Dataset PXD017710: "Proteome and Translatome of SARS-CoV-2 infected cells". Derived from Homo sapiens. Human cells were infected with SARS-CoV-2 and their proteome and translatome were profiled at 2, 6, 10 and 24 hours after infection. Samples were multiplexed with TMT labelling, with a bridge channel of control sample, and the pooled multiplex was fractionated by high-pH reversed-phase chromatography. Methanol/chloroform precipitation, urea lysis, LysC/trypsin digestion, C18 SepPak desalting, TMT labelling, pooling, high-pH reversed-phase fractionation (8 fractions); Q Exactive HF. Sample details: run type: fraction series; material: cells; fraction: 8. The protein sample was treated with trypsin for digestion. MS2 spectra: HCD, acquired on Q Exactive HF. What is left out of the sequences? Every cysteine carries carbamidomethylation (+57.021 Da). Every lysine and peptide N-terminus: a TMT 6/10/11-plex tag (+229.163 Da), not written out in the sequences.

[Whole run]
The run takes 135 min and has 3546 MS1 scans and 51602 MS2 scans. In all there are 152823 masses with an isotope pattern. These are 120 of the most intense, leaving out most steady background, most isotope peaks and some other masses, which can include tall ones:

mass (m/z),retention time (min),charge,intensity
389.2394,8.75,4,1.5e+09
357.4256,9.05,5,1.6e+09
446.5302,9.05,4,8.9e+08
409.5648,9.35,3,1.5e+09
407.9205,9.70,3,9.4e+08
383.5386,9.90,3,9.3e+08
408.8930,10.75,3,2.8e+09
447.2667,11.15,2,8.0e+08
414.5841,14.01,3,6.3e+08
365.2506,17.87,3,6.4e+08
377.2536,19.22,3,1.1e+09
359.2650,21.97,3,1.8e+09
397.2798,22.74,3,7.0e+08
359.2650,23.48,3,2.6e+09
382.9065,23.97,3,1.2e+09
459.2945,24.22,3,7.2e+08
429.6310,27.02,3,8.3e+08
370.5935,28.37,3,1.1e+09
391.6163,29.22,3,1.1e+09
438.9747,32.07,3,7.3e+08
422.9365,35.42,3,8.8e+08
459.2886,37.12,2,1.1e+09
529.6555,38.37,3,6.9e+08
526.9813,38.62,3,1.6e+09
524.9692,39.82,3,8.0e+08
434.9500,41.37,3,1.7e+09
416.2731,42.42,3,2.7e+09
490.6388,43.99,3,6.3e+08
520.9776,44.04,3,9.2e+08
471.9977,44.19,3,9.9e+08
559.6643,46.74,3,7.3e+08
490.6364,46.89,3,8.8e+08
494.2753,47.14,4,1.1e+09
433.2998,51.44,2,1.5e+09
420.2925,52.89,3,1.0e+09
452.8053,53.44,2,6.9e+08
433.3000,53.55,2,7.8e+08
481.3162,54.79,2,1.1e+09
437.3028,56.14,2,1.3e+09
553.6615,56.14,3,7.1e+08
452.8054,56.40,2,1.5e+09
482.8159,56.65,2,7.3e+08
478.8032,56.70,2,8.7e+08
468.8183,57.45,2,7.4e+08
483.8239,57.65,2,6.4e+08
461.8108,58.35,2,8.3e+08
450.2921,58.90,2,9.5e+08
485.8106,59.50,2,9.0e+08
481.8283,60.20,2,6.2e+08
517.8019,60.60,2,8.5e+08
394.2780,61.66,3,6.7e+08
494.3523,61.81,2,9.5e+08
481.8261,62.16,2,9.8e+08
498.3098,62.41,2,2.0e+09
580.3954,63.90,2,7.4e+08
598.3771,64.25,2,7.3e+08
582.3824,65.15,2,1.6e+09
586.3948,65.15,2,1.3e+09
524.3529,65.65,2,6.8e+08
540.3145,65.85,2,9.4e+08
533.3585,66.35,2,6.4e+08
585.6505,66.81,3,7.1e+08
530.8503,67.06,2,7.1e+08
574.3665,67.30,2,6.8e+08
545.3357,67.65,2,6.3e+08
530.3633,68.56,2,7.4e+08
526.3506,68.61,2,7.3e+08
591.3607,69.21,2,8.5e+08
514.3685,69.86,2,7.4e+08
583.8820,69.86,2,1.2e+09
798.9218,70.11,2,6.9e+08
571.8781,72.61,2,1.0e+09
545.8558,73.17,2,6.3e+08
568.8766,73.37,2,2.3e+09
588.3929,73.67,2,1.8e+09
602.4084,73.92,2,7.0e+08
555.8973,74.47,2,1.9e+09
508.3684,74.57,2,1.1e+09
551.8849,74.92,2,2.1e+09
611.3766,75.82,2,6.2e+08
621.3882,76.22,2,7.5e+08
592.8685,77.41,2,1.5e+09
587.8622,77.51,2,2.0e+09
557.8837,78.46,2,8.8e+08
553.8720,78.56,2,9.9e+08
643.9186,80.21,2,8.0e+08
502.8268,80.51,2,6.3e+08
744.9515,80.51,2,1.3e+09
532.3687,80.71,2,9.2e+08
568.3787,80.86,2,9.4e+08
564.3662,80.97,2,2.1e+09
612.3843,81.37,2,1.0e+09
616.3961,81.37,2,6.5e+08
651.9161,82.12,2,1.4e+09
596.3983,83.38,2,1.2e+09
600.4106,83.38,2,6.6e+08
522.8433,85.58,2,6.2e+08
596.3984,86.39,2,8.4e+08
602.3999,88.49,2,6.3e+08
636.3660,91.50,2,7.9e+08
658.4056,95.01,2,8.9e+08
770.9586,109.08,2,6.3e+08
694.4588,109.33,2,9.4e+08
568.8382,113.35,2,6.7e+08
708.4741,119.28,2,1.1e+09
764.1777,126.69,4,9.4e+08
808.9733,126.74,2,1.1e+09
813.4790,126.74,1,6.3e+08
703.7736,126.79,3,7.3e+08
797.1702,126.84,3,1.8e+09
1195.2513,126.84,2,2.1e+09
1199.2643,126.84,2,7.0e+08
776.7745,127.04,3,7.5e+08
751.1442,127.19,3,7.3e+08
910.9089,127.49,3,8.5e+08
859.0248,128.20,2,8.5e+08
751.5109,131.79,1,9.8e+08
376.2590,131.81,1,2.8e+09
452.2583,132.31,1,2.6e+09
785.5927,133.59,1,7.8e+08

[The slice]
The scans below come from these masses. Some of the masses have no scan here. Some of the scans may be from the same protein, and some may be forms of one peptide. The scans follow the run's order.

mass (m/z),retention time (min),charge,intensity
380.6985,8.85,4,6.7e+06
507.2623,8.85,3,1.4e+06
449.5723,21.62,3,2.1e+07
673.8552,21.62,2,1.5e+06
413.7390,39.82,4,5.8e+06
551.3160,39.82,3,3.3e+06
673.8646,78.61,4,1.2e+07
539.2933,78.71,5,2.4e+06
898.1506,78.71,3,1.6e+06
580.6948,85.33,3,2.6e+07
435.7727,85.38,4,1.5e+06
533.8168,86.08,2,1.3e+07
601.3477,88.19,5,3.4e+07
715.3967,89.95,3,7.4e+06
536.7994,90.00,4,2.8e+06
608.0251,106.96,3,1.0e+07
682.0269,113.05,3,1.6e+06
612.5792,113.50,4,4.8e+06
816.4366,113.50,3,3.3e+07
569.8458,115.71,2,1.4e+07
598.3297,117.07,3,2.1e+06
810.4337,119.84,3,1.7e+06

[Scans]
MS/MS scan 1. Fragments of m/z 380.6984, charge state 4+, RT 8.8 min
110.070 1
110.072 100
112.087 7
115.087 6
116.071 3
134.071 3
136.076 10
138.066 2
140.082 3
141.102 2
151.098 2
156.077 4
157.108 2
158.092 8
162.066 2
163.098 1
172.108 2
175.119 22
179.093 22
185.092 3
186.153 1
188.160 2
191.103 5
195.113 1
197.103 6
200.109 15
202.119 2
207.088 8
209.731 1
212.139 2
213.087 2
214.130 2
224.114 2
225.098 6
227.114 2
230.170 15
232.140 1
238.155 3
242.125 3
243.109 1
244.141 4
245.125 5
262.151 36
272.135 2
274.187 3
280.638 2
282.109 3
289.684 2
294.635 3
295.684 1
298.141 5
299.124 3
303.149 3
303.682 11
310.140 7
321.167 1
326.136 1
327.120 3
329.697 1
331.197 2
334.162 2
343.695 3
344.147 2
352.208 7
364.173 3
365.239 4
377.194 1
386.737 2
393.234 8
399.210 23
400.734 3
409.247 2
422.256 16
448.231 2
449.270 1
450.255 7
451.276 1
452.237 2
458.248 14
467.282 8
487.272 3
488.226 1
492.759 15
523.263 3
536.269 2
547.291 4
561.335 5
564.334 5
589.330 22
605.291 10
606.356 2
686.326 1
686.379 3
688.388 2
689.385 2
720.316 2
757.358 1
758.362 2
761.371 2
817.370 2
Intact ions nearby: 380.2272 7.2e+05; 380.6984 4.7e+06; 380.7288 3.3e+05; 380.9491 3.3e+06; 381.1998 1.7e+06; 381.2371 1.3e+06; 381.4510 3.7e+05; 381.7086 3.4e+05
Peak identities:
Imm-H	110.072
Imm-R-NH3	112.087
Imm-Y	136.076
y(1)-H2O+	157.108
y(1)-NH3+	158.092
y(1)+	175.119
int S[Dehydrated]H-CO	179.093
int PD-CO	185.092
y(3)-H2O++	191.103
int PP	195.113
int HS-CO	197.103
y(3)++	200.109
int S[Dehydrated]H	207.088
int PD	213.087
int GR	214.130
int HS	225.098
whole tag	230.170
y(2)-H2O+	244.141
y(2)-NH3+	245.125
y(2)+	262.151
int PDS[Dehydrated]	282.109
y(5)-NH3++	294.635
y(5)++	303.149
b(3)++	303.682
int PPD	310.140
int S[Dehydrated]HH-H2O	326.136
b(4)-NH3++	343.695
int S[Dehydrated]HH	344.147
b(4)++	352.208
a(1)+	365.239
b(1)+	393.234
y(3)+	399.210
b(5)++	400.734
a(2)+	422.256
b(2)+	450.255
b(6)++	458.248
b(7)++	492.759
y(4)+	536.269
b(3)-NH3+	589.330
y(5)+	605.291
b(3)+	606.356
b(4)-NH3+	686.379
y(6)+	720.316
y(7)+	817.370
Match: YGRPPDS[Dehydrated]HHSR
Match confidence: 90%
Source protein: Serine/arginine-rich splicing factor 2 (SRSF2, Q01130)

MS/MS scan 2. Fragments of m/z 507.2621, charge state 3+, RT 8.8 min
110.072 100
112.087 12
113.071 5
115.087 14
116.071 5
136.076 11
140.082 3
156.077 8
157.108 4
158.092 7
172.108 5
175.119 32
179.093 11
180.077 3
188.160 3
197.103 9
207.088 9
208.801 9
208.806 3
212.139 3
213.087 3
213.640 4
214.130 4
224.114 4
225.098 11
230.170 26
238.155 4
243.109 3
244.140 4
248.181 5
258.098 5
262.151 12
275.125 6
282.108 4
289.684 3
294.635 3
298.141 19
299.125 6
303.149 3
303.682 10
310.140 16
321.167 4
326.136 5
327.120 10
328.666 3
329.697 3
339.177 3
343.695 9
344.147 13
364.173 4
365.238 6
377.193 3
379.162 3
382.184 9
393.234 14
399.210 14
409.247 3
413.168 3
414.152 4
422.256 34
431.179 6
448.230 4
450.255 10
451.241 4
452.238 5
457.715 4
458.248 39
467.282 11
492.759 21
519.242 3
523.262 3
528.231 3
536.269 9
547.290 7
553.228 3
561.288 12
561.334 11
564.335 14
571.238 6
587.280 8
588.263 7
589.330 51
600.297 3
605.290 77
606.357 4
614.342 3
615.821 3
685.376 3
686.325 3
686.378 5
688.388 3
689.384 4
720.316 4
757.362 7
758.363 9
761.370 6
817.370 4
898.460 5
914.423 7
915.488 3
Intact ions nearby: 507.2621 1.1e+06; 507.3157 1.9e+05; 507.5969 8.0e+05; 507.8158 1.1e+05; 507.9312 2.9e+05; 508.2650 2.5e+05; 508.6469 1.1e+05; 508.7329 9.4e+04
Same neutral mass as scan 1, at another charge and at about the same time. Shared peaks include that scan's y(1)+, y(2)+, y(3)+, y(4)+, y(5)+, y(5)++, y(6)+ and y(7)+.
Peak identities:
Imm-H	110.072
Imm-R-NH3	112.087
Imm-Y	136.076
y(1)-H2O+	157.108
y(1)-NH3+	158.092
y(1)+	175.119
int S[Dehydrated]H-CO	179.093
int HS-CO	197.103
int S[Dehydrated]H	207.088
int PD	213.087
int GR	214.130
int HS	225.098
whole tag	230.170
y(2)-H2O+	244.140
y(2)+	262.151
int HH	275.125
int PDS[Dehydrated]	282.108
y(5)-NH3++	294.635
y(5)++	303.149
b(3)++	303.682
int PPD	310.140
int S[Dehydrated]HH-H2O	326.136
b(4)-NH3++	343.695
int S[Dehydrated]HH	344.147
a(1)+	365.238
int PPDS[Dehydrated]	379.162
y(3)-NH3+	382.184
b(1)+	393.234
y(3)+	399.210
a(2)+	422.256
int S[Dehydrated]HHS	431.179
b(2)+	450.255
y(8)++	457.715
b(6)++	458.248
b(7)++	492.759
y(4)-NH3+	519.242
y(4)+	536.269
b(8)++	561.288
y(5)-H2O+	587.280
y(5)-NH3+	588.263
b(3)-NH3+	589.330
y(5)+	605.290
b(3)+	606.357
b(4)-NH3+	686.378
y(6)+	720.316
y(7)+	817.370
b(6)-NH3+	898.460
y(8)+	914.423
b(6)+	915.488
Match: YGRPPDS[Dehydrated]HHSR
Match confidence: 90%
Source protein: Serine/arginine-rich splicing factor 2 (SRSF2, Q01130)

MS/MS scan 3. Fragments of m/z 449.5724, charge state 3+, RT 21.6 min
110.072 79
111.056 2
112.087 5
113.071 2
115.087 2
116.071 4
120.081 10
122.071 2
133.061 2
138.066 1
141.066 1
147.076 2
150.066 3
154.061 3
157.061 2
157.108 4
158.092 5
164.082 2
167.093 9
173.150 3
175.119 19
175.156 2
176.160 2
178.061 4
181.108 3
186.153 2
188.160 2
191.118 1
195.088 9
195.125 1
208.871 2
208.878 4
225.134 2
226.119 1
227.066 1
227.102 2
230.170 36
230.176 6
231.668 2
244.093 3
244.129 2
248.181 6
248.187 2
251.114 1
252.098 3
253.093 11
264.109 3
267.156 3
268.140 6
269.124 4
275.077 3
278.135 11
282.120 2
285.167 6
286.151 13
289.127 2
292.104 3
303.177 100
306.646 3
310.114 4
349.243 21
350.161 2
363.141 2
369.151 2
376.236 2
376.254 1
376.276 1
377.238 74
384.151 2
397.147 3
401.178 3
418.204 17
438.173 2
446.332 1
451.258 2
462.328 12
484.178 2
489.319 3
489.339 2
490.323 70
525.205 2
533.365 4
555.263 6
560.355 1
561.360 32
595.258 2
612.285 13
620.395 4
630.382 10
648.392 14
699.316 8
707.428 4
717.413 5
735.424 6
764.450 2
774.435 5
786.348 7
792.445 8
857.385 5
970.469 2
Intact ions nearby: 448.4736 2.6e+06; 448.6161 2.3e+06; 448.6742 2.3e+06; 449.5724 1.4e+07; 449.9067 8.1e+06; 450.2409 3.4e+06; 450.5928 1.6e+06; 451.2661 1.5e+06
Peak identities:
Imm-H	110.072
Imm-R-NH3	112.087
Imm-F	120.081
y(1)-H2O+	157.108
y(1)-NH3+	158.092
int GH-CO	167.093
y(1)+	175.119
int GH	195.088
whole tag	230.170
int DQ	244.093
int HD	253.093
int SGH-H2O	264.109
y(4)++	278.135
int SGH	282.120
y(2)-H2O+	285.167
y(2)-NH3+	286.151
y(2)+	303.177
y(5)++	306.646
int GHD	310.114
a(1)+	349.243
y(6)++	350.161
int SSGH	369.151
b(1)+	377.238
int SGHD	397.147
y(3)-NH3+	401.178
y(3)+	418.204
int GHDQ	438.173
a(2)+	462.328
b(2)+	490.323
a(3)+	533.365
y(4)+	555.263
b(3)+	561.360
y(5)-NH3+	595.258
y(5)+	612.285
a(4)+	620.395
b(4)-H2O+	630.382
b(4)+	648.392
y(6)+	699.316
a(5)+	707.428
b(5)-H2O+	717.413
b(5)+	735.424
a(6)+	764.450
b(6)-H2O+	774.435
y(7)+	786.348
b(6)+	792.445
y(8)+	857.385
y(9)+	970.469
Match: FLASSGHDQR
Match confidence: 99%
Source protein: WD repeat-containing protein 55 (WDR55, Q9H6Y2)

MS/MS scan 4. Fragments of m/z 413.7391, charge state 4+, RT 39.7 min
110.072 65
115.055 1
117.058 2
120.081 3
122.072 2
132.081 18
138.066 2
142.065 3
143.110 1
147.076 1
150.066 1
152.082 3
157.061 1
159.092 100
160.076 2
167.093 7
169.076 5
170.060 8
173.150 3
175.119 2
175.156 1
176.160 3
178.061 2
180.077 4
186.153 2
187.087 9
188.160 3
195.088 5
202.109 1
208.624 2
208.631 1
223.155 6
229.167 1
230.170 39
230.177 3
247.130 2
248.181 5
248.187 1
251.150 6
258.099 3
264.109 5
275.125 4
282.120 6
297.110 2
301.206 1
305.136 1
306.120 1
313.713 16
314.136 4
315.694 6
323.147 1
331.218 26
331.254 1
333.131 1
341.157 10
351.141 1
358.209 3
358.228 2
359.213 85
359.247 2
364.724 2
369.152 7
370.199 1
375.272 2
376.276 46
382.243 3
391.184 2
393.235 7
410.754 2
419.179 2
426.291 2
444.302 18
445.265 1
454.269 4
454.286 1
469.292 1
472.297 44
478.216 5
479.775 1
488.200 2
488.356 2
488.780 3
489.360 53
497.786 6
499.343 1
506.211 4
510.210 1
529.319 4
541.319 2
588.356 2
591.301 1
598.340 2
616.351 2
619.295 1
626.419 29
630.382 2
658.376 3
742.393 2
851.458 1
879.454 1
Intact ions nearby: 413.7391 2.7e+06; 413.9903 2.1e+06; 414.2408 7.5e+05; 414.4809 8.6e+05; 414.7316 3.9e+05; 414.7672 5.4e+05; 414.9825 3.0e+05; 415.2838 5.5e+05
Peak identities:
Imm-H	110.072
Imm-W	159.092
int GH-CO	167.093
int GH	195.088
int HL-CO	223.155
whole tag	230.170
int HH-CO	247.130
int HL	251.150
int SGH-H2O	264.109
int HH	275.125
int SGH	282.120
y(3)++	313.713
a(1)+	331.218
b(1)+	359.213
y(1)-NH3+	359.247
int SSGH	369.152
y(1)+	376.276
y(4)++	382.243
y(5)++	410.754
int SGHH	419.179
a(2)+	444.302
y(6)-H2O++	445.265
y(6)++	454.269
b(2)-H2O+	454.286
b(2)+	472.297
y(7)-H2O++	488.780
y(2)+	489.360
y(7)++	497.786
y(3)+	626.419
a(3)+	630.382
b(3)+	658.376
Match: ELWSSGHHLK
Match confidence: 99%
Source protein: WD repeat-containing protein 55 (WDR55, Q9H6Y2)

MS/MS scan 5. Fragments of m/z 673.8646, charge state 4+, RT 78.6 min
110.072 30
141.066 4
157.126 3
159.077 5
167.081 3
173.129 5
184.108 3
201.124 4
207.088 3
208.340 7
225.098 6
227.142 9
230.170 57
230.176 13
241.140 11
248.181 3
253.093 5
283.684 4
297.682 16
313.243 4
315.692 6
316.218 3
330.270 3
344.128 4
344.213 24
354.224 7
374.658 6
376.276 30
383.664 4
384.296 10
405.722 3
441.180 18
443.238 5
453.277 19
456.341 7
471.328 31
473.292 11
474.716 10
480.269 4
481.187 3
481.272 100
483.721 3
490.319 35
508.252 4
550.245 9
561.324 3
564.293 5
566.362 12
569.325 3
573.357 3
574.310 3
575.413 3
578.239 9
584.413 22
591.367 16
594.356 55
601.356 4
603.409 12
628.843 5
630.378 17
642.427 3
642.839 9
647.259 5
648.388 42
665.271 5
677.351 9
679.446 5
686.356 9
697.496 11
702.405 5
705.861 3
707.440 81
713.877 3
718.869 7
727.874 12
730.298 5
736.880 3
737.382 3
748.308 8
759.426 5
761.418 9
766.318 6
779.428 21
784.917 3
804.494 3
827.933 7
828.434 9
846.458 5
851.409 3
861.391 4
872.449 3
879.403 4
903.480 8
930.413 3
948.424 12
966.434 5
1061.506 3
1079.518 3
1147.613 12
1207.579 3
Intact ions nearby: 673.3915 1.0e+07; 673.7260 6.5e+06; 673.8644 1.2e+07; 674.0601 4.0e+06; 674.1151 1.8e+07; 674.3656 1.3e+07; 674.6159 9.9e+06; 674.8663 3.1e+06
Peak identities:
Imm-H	110.072
int GT-H2O	141.066
int GT	159.077
int IS-CO	173.129
int IS	201.124
int HS-H2O	207.088
int HS	225.098
whole tag	230.170
b(2)++	241.140
int DH	253.093
b(3)++	297.682
y(4)-H2O++	315.692
a(1)+	316.218
int PMD	344.128
b(1)+	344.213
b(4)++	354.224
y(1)+	376.276
int PPMD	441.180
a(2)+	453.277
y(2)-NH3+	473.292
int PMDH	481.187
b(2)+	481.272
y(2)+	490.319
a(3)+	566.362
y(3)-H2O+	573.357
b(8)++	574.310
int PPMDH	578.239
y(3)+	591.367
b(3)+	594.356
y(4)-H2O+	630.378
b(9)++	642.839
y(4)+	648.388
int PPMDHS	665.271
b(10)-H2O++	677.351
a(4)+	679.446
b(10)++	686.356
b(4)+	707.440
b(11)-H2O++	727.874
b(11)++	736.880
b(11)++ iso1	737.382
y(5)-H2O+	761.418
y(5)+	779.428
b(5)+	804.494
b(13)-H2O++	827.933
b(13)-H2O++ iso1	828.434
b(8)+	1147.613
Match: NHILPPMDHSTISLQMGTNK
Match confidence: 99%
Source protein: Calponin-2 (CNN2, Q99439)

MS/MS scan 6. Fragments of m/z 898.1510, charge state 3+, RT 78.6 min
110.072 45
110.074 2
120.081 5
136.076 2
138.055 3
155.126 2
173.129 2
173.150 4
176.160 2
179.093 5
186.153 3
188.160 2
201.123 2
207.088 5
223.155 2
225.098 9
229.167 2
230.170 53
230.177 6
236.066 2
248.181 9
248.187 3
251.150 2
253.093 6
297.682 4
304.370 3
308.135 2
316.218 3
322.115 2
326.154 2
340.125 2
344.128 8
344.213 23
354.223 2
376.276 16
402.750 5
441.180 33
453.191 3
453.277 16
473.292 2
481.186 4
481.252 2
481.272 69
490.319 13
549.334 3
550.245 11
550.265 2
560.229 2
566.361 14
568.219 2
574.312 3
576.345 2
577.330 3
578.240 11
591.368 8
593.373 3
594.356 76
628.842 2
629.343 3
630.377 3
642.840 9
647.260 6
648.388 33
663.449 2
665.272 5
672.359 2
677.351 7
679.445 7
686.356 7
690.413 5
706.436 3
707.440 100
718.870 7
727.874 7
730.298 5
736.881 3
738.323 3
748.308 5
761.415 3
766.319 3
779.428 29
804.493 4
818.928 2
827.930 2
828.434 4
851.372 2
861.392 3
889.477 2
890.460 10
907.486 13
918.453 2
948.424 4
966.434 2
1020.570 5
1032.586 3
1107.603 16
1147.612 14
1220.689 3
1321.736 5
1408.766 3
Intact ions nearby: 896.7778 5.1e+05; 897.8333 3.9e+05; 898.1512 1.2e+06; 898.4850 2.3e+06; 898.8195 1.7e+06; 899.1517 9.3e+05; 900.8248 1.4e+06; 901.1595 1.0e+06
Same neutral mass as scan 5, in a different charge state and at about the same time. Recurring here: that scan's b(9)++, b(10)++, b(11)++, y(1)+, y(2)+, y(3)+, y(4)+ and y(5)+.
Peak identities:
Imm-H	110.072
int IS-CO	173.129
int IS	201.123
int HS-H2O	207.088
int HI-CO	223.155
int HS	225.098
whole tag	230.170
int HI	251.150
int DH	253.093
b(3)++	297.682
a(1)+	316.218
int DHS-H2O	322.115
int PPM	326.154
int DHS	340.125
int PMD	344.128
b(1)+	344.213
b(4)++	354.223
y(1)+	376.276
b(5)++	402.750
int PPMD	441.180
a(2)+	453.277
y(2)-NH3+	473.292
int PMDH	481.186
b(2)+	481.272
y(2)+	490.319
a(3)+	566.361
int PMDHS	568.219
b(8)++	574.312
b(3)-H2O+	576.345
b(3)-NH3+	577.330
int PPMDH	578.240
y(3)+	591.368
b(3)+	594.356
y(4)-H2O+	630.377
b(9)++	642.840
y(4)+	648.388
int PPMDHS	665.272
b(10)-H2O++	677.351
a(4)+	679.445
b(10)++	686.356
b(4)-NH3+	690.413
b(4)+	707.440
b(11)-H2O++	727.874
b(11)++	736.881
y(5)-H2O+	761.415
y(5)+	779.428
b(5)+	804.493
b(13)-H2O++	827.930
b(13)-H2O++ iso1	828.434
y(6)-H2O+	889.477
y(6)-NH3+	890.460
y(6)+	907.486
y(7)+	1020.570
b(7)+	1032.586
y(8)+	1107.603
b(8)+	1147.612
y(9)+	1220.689
y(10)+	1321.736
y(11)+	1408.766
Match: NHILPPMDHSTISLQMGTNK
Match confidence: 99%
Source protein: Calponin-2 (CNN2, Q99439)

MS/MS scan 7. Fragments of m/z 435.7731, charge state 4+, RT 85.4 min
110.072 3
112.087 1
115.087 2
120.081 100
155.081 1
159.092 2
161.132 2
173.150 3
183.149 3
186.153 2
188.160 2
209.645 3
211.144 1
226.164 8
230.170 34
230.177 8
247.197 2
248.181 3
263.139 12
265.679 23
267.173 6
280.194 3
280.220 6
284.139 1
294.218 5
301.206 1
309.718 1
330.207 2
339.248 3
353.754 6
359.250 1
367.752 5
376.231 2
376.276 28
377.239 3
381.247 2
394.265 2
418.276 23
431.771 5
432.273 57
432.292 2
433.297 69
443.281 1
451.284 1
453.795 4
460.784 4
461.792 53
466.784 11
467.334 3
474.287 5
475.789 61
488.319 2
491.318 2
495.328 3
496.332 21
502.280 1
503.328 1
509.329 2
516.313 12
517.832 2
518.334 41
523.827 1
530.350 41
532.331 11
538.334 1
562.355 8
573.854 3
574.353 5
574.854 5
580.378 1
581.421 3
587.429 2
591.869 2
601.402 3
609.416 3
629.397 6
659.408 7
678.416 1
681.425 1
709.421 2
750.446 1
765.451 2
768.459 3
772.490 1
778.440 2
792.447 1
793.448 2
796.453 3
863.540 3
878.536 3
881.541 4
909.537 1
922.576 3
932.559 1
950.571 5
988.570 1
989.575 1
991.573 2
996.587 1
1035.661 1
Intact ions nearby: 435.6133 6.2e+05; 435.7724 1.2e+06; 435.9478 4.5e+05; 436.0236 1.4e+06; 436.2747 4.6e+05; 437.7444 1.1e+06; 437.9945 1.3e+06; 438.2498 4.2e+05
Peak identities:
Imm-F	120.081
int PG	155.081
whole tag	230.170
y(3)++	265.679
b(1)++	294.218
y(1)-NH3+	359.250
b(2)++	367.752
y(1)+	376.276
b(3)++	432.273
y(2)+	433.297
b(4)-H2O++	466.784
b(4)++	475.789
y(3)+	530.350
b(5)++	532.331
b(1)+	587.429
y(4)-H2O+	659.408
b(3)+	863.540
a(4)+	922.576
b(4)-H2O+	932.559
b(4)+	950.571
y(7)-H2O+	988.570
y(7)-H2O+ iso1	989.575
Match: KFESLFPGK
Match confidence: 99%
Source protein: Protein flightless-1 homolog (FLII, Q13045)

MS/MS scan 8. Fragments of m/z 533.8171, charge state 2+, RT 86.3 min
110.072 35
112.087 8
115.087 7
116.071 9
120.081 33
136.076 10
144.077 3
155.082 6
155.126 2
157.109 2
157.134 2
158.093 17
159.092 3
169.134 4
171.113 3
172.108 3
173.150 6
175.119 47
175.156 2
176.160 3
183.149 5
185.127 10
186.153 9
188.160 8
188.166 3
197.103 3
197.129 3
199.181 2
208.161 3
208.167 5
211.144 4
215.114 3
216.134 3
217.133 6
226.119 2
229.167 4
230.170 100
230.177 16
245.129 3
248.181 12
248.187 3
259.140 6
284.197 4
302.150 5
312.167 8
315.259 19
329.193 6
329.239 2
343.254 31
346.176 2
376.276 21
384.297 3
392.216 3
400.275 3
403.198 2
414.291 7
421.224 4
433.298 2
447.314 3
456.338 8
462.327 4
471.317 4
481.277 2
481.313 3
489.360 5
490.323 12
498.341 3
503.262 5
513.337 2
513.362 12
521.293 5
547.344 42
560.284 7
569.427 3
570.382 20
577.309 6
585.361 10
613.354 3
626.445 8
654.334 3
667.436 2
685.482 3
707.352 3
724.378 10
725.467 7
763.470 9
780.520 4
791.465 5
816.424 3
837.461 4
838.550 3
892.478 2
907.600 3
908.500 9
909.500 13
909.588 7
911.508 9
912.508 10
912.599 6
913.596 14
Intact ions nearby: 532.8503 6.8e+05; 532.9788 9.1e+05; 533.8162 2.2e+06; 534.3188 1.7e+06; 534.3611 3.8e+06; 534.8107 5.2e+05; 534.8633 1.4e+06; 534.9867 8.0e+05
Peak identities:
Imm-R-NH3	112.087
Imm-F	120.081
y(1)-H2O+	157.109
y(1)-NH3+	158.093
y(1)+	175.119
whole tag	230.170
y(2)-NH3+	259.140
int FGP	302.150
a(1)+	315.259
b(1)+	343.254
int PFT	346.176
int GPFT	403.198
a(2)+	462.327
b(2)+	490.323
y(4)-NH3+	503.262
b(3)+	547.344
y(5)-NH3+	560.284
y(5)+	577.309
y(6)-NH3+	707.352
y(6)+	724.378
a(5)+	763.470
b(5)+	791.465
Match: LFGPFTR
Match confidence: 95%
Source protein: Cytochrome b-245 light chain (CYBA, P13498)

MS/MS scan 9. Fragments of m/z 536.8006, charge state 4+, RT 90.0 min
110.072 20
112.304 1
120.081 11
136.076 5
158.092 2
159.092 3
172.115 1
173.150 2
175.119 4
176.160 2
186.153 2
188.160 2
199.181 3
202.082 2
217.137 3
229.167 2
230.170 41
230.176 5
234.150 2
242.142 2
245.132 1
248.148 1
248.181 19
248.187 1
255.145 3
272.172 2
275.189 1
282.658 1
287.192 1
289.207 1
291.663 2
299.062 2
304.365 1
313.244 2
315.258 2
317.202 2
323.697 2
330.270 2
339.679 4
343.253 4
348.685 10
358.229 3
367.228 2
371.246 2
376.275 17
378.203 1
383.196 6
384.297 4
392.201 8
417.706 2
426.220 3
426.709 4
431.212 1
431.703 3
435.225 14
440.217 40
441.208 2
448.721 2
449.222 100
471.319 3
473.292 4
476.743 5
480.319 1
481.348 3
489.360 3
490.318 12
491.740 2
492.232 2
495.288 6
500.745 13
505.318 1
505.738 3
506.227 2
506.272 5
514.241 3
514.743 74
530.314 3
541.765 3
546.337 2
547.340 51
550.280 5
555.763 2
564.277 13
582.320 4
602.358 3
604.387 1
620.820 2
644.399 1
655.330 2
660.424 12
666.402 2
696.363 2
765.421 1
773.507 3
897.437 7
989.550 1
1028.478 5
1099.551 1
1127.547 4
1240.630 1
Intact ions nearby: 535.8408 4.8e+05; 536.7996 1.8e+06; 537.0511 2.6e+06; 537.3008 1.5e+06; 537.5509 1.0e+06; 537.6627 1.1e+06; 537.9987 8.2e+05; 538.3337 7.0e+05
Peak identities:
Imm-H	110.072
int SN	202.082
int IM-CO	217.137
whole tag	230.170
int IM	245.132
b(2)++	248.148
b(3)-H2O++	282.658
b(3)++	291.663
b(4)-H2O++	339.679
b(4)++	348.685
b(1)+	358.229
y(1)+	376.275
b(5)-H2O++	383.196
b(5)++	392.201
b(6)-H2O++	440.217
b(6)++	449.222
y(2)-NH3+	473.292
y(2)+	490.318
b(2)+	495.288
b(7)-H2O++	505.738
b(7)-NH3++	506.227
b(7)++	514.743
y(3)-NH3+	530.314
y(3)+	547.340
b(8)-NH3++	555.763
b(8)++	564.277
b(3)+	582.320
b(9)++	620.820
y(4)+	660.424
b(4)+	696.363
y(5)+	773.507
b(6)+	897.437
b(7)+	1028.478
a(8)+	1099.551
b(8)+	1127.547
b(9)+	1240.630
Match: QHSNSNMVIMLIGNK
Match confidence: 99%
Source protein: Ras-related protein Rab-2A (RAB2A, P61019)

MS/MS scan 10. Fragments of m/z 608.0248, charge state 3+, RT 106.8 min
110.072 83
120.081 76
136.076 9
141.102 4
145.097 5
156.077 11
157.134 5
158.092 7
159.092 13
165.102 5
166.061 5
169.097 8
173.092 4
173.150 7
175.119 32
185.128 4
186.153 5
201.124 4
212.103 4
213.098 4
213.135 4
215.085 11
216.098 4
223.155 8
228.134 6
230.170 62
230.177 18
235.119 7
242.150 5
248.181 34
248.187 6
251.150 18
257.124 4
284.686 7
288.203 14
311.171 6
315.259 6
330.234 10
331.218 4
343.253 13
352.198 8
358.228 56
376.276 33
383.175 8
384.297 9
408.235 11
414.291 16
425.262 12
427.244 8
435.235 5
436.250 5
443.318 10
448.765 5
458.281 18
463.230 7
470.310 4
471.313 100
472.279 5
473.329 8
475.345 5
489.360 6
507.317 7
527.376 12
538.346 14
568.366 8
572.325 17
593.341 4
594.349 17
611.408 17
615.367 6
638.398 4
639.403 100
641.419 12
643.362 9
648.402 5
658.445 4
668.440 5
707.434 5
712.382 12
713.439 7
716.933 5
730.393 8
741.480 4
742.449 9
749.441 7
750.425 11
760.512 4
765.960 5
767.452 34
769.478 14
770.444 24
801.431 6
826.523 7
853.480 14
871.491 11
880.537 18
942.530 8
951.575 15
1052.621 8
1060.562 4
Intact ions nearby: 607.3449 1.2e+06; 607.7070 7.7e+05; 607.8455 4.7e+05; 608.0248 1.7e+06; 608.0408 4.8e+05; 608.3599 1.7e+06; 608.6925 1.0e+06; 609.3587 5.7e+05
Peak identities:
Imm-H	110.072
int PA-CO	141.102
int TA-CO	145.097
int AL-CO	157.134
y(1)-NH3+	158.092
int PA	169.097
int TA	173.092
y(1)+	175.119
int AL	185.128
y(3)++	213.135
int LH-CO	223.155
whole tag	230.170
int LQ	242.150
int LH	251.150
y(2)+	288.203
a(1)+	330.234
int TLH	352.198
b(1)+	358.228
y(3)-NH3+	408.235
y(3)+	425.262
a(2)+	443.318
b(2)+	471.313
y(4)+	538.346
b(3)+	568.366
a(4)+	611.408
b(4)+	639.403
a(5)+	742.449
y(6)-H2O+	749.441
y(6)-NH3+	750.425
y(6)+	767.452
b(5)+	770.444
b(6)-H2O+	853.480
b(6)+	871.491
y(7)+	880.537
b(7)+	942.530
y(8)+	951.575
y(9)+	1052.621
Match: QLPAMTALQTLHLR
Match confidence: 99%
Source protein: Protein flightless-1 homolog (FLII, Q13045)

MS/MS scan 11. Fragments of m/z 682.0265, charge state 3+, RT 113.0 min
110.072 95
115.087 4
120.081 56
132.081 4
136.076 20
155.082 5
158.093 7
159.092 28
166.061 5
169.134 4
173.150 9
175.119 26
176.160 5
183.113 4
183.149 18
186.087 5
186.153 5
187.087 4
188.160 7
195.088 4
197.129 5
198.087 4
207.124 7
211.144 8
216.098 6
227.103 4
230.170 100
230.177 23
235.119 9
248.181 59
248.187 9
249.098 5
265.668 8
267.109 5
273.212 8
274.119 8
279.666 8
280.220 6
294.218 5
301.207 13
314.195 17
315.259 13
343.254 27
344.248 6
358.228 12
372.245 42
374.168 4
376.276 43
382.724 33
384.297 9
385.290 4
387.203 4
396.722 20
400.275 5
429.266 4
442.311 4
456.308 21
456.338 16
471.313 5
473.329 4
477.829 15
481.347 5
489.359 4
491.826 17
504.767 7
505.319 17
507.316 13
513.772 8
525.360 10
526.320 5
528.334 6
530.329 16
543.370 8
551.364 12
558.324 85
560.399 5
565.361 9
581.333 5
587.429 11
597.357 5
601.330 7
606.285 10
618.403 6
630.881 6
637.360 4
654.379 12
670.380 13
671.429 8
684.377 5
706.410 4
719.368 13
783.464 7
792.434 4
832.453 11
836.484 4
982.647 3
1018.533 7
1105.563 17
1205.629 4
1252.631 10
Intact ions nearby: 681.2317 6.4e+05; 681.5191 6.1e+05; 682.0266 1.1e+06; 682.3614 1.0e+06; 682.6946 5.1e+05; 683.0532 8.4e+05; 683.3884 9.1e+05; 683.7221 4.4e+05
Peak identities:
Imm-H	110.072
Imm-F	120.081
y(1)-NH3+	158.093
Imm-W	159.092
y(1)+	175.119
whole tag	230.170
a(1)+	273.212
b(1)+	301.207
a(2)+	344.248
b(2)+	372.245
y(3)-NH3+	374.168
int SWL	387.203
b(5)++	396.722
b(7)-H2O++	504.767
b(7)++	513.772
a(3)+	530.329
b(3)+	558.324
y(5)+	606.285
b(4)-H2O+	637.360
y(6)+	719.368
b(5)+	792.434
y(7)+	832.453
y(8)+	1018.533
y(9)+	1105.563
y(10)+	1252.631
Match: AAWPHFSWLLSQSER
Match confidence: 99%
Source protein: Protein FAM151A (FAM151A, Q8WW52)

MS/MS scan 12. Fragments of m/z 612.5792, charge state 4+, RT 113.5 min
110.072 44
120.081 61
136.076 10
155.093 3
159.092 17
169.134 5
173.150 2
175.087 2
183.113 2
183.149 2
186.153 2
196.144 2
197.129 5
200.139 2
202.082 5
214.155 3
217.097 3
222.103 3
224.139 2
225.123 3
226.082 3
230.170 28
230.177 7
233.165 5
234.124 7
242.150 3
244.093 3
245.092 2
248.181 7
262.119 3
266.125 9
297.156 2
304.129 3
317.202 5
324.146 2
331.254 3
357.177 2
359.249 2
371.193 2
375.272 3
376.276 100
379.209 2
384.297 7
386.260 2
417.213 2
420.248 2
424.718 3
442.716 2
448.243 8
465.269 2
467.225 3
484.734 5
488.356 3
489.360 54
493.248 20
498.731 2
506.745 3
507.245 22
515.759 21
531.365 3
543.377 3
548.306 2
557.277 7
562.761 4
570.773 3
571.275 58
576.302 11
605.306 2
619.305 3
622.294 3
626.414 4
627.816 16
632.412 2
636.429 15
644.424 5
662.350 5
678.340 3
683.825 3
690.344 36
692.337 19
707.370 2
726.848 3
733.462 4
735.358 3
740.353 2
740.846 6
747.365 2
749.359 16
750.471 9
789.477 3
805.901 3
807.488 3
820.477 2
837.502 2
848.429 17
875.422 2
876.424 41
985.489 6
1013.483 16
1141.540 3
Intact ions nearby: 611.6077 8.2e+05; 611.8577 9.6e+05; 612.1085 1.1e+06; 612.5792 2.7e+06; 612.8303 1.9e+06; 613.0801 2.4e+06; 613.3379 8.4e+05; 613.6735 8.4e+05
Peak identities:
Imm-H	110.072
Imm-F	120.081
Imm-W	159.092
int SN	202.082
int QL-CO	214.155
int EN-H2O	226.082
whole tag	230.170
int NF-CO	234.124
int QL	242.150
int EN	244.093
int NF	262.119
int HQ	266.125
b(1)+	317.202
int WH	324.146
int LEN	357.177
y(1)-NH3+	359.249
int QLE	371.193
y(1)+	376.276
int HQL	379.209
a(2)+	420.248
b(2)+	448.243
y(2)+	489.360
b(6)-NH3++	498.731
b(6)++	507.245
a(3)+	548.306
b(7)-NH3++	562.761
b(7)++	571.275
b(3)+	576.302
b(8)-NH3++	619.305
b(8)++	627.816
y(3)+	636.429
a(4)+	662.350
b(9)-NH3++	683.825
b(4)+	690.344
b(9)++	692.337
b(10)-H2O++	740.353
b(10)-NH3++	740.846
b(10)++	749.359
y(4)+	750.471
b(11)++	805.901
y(5)-NH3+	820.477
y(5)+	837.502
a(5)+	848.429
b(5)+	876.424
a(6)+	985.489
b(6)+	1013.483
b(7)+	1141.540
Match: SMQNWHQLENLSNFIK
Match confidence: 99%
Source protein: Calponin-2 (CNN2, Q99439)

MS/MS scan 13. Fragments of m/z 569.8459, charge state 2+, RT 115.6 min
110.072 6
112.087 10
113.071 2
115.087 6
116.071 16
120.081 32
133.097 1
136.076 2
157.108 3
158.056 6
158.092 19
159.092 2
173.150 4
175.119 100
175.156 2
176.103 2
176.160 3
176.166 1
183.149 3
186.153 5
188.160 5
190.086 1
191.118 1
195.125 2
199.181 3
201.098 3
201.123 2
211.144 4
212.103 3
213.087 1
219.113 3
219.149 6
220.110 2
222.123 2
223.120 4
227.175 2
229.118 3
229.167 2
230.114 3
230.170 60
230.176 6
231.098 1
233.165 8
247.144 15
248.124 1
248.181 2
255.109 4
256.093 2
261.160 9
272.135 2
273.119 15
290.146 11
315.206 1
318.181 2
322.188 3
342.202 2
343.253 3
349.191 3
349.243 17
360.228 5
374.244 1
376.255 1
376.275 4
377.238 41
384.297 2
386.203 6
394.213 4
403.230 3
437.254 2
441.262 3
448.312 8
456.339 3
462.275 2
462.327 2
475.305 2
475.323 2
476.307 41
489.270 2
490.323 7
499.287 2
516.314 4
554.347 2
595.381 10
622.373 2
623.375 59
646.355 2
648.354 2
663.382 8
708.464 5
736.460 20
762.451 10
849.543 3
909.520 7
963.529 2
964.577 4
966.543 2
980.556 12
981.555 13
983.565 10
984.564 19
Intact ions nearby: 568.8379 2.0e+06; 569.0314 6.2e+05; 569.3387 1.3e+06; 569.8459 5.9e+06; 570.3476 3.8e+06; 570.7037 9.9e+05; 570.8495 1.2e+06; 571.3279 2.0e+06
Peak identities:
Imm-R-NH3	112.087
Imm-F	120.081
y(1)-H2O+	157.108
y(1)-NH3+	158.092
y(1)+	175.119
int LL-CO	199.181
int LD-CO	201.123
int VF-CO	219.149
int LL	227.175
int LD	229.118
whole tag	230.170
int FL-CO	233.165
int VF	247.144
int FL	261.160
y(2)-H2O+	272.135
y(2)-NH3+	273.119
y(2)+	290.146
int LLD	342.202
a(1)+	349.243
int VFL	360.228
int FLL	374.244
b(1)+	377.238
y(3)-NH3+	386.203
y(3)+	403.230
a(2)+	448.312
b(2)+	476.307
int FLLD	489.270
y(4)-NH3+	499.287
y(4)+	516.314
a(3)+	595.381
b(3)+	623.375
y(5)-NH3+	646.355
y(5)+	663.382
a(4)+	708.464
b(4)+	736.460
y(6)+	762.451
b(5)+	849.543
b(6)+	964.577
Match: FVFLLDR
Match confidence: 99%
Source protein: Protein flightless-1 homolog (FLII, Q13045)

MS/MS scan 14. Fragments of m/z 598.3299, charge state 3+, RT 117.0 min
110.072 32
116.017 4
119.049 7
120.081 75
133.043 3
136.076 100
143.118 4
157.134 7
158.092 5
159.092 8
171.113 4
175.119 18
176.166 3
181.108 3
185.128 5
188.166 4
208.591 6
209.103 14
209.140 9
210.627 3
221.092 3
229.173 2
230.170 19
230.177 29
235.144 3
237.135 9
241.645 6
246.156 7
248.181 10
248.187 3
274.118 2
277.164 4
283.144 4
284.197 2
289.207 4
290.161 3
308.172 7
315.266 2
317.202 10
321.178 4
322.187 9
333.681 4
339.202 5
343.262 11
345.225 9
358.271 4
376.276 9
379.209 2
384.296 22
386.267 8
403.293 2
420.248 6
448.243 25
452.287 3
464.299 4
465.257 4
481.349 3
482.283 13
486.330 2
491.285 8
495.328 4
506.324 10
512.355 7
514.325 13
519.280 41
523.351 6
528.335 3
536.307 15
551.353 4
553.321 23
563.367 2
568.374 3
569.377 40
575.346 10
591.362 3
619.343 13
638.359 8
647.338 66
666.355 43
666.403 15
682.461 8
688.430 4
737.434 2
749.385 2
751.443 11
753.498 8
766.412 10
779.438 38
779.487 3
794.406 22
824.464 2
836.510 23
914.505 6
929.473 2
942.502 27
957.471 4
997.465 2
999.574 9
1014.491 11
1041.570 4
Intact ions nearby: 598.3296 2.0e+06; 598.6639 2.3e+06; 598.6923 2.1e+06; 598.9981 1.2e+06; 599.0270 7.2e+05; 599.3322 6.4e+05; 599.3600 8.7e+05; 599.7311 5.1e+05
Peak identities:
Imm-H	110.072
Imm-F	120.081
Imm-Y	136.076
int GL-CO	143.118
int LA-CO	157.134
y(1)-NH3+	158.092
int GL	171.113
y(1)+	175.119
int AH-CO	181.108
int LA	185.128
int AH	209.103
int HV-CO	209.140
int YG	221.092
whole tag	230.170
int HV	237.135
y(4)++	241.645
y(2)+	246.156
y(5)++	277.164
int GLL	284.197
a(1)+	289.207
int AHV	308.172
b(1)+	317.202
int LAH	322.187
y(3)+	345.225
int AHVA	379.209
a(2)+	420.248
b(2)+	448.243
y(4)-NH3+	465.257
y(4)+	482.283
a(3)+	491.285
b(3)+	519.280
y(5)+	553.321
a(4)+	619.343
b(4)+	647.338
y(6)+	666.403
a(5)+	766.412
y(7)+	779.487
b(5)+	794.406
y(8)+	836.510
a(6)+	929.473
b(6)+	957.471
b(7)-NH3+	997.465
y(9)+	999.574
b(7)+	1014.491
Match: SMAQFYGLLAHVAR
Match confidence: 99%
Source protein: Glycerate kinase (GLYCTK, Q8IVS8)

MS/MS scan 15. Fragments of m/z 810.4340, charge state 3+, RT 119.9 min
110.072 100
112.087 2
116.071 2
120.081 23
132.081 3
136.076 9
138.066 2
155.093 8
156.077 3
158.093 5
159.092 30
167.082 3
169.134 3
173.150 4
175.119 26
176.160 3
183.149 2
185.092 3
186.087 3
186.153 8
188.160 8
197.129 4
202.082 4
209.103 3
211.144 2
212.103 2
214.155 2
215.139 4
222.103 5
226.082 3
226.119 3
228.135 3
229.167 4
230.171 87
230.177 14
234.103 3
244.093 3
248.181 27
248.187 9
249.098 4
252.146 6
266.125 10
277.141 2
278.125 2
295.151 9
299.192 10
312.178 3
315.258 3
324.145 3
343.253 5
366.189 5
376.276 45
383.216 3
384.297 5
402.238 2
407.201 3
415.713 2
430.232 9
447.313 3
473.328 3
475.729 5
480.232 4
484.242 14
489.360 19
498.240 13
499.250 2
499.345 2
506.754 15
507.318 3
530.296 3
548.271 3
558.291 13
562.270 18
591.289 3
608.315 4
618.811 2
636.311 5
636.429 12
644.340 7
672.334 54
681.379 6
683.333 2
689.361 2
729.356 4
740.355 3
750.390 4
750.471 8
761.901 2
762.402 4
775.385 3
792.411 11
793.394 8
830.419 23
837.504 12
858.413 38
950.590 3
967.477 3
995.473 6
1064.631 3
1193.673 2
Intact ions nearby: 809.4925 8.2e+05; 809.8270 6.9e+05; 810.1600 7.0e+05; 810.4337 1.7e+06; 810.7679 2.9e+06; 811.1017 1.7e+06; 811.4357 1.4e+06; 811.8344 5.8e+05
Compared with scan 12, this peptide measures about 18.01 Da lighter. Recurring here: scan 12's y(1)+, y(2)+, y(3)+, y(4)+ and y(5)+. Moved by the same mass: that scan's b(1)+ to 299.192, b(2)+ to 430.232, b(3)+ to 558.291, b(4)+ to 672.334, b(5)+ to 858.413.
Peak identities:
Imm-H	110.072
Imm-F	120.081
Imm-W	159.092
int SN	202.082
int EN-H2O	226.082
int NL	228.135
whole tag	230.171
int EN	244.093
int HQ	266.125
b(1)+	299.192
int WH	324.145
y(1)+	376.276
a(2)+	402.238
b(2)+	430.232
y(2)+	489.360
b(6)++	498.240
a(3)+	530.296
b(3)+	558.291
b(7)++	562.270
b(8)++	618.811
y(3)+	636.429
a(4)+	644.340
b(4)+	672.334
b(9)++	683.333
b(10)++	740.355
y(4)+	750.471
a(5)+	830.419
y(5)+	837.504
b(5)+	858.413
y(6)+	950.590
a(6)+	967.477
b(6)+	995.473
y(7)+	1064.631
y(8)+	1193.673
Match: S[Dehydrated]MQNWHQLENLSNFIK
Match confidence: 90%
Source protein: Calponin-2 (CNN2, Q99439)

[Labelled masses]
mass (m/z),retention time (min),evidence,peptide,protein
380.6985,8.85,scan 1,YGRPPDS[Dehydrated]HHSR,SRSF2
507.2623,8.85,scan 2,YGRPPDS[Dehydrated]HHSR,SRSF2
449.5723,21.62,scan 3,FLASSGHDQR,WDR55
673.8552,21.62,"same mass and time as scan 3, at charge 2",FLASSGHDQR,WDR55
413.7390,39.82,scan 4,ELWSSGHHLK,WDR55
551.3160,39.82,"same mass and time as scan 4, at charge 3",ELWSSGHHLK,WDR55
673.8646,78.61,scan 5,NHILPPMDHSTISLQMGTNK,CNN2
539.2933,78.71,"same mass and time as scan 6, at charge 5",NHILPPMDHSTISLQMGTNK,CNN2
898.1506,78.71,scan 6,NHILPPMDHSTISLQMGTNK,CNN2
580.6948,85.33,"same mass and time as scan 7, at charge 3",KFESLFPGK,FLII
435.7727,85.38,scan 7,KFESLFPGK,FLII
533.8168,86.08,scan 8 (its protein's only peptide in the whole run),LFGPFTR,CYBA (rests on one peptide)
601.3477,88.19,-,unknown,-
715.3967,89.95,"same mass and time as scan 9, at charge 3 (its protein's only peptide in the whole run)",QHSNSNMVIMLIGNK,RAB2A (rests on one peptide)
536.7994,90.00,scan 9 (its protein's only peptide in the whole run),QHSNSNMVIMLIGNK,RAB2A (rests on one peptide)
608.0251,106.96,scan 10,QLPAMTALQTLHLR,FLII
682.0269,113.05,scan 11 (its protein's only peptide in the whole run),AAWPHFSWLLSQSER,FAM151A (rests on one peptide)
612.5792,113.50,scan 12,SMQNWHQLENLSNFIK,CNN2
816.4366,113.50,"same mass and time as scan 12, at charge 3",SMQNWHQLENLSNFIK,CNN2
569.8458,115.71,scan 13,FVFLLDR,FLII
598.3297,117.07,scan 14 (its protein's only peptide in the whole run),SMAQFYGLLAHVAR,GLYCTK (rests on one peptide)
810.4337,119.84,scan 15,S[Dehydrated]MQNWHQLENLSNFIK,CNN2

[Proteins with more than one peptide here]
- Scans 3 and 4: 2 peptides of WD repeat-containing protein 55 (WDR55, Q9H6Y2). These scans cover residues 76-85 and 309-318 of its 383 residues.
- Scans 5, 6, 12 and 15: 2 peptides of Calponin-2 (CNN2, Q99439). These scans cover residues 78-93 and 195-214 of its 309 residues.
- Scans 7, 10 and 13: 3 peptides of Protein flightless-1 homolog (FLII, Q13045). These scans cover residues 193-206, 646-652 and 1007-1015 of its 1269 residues.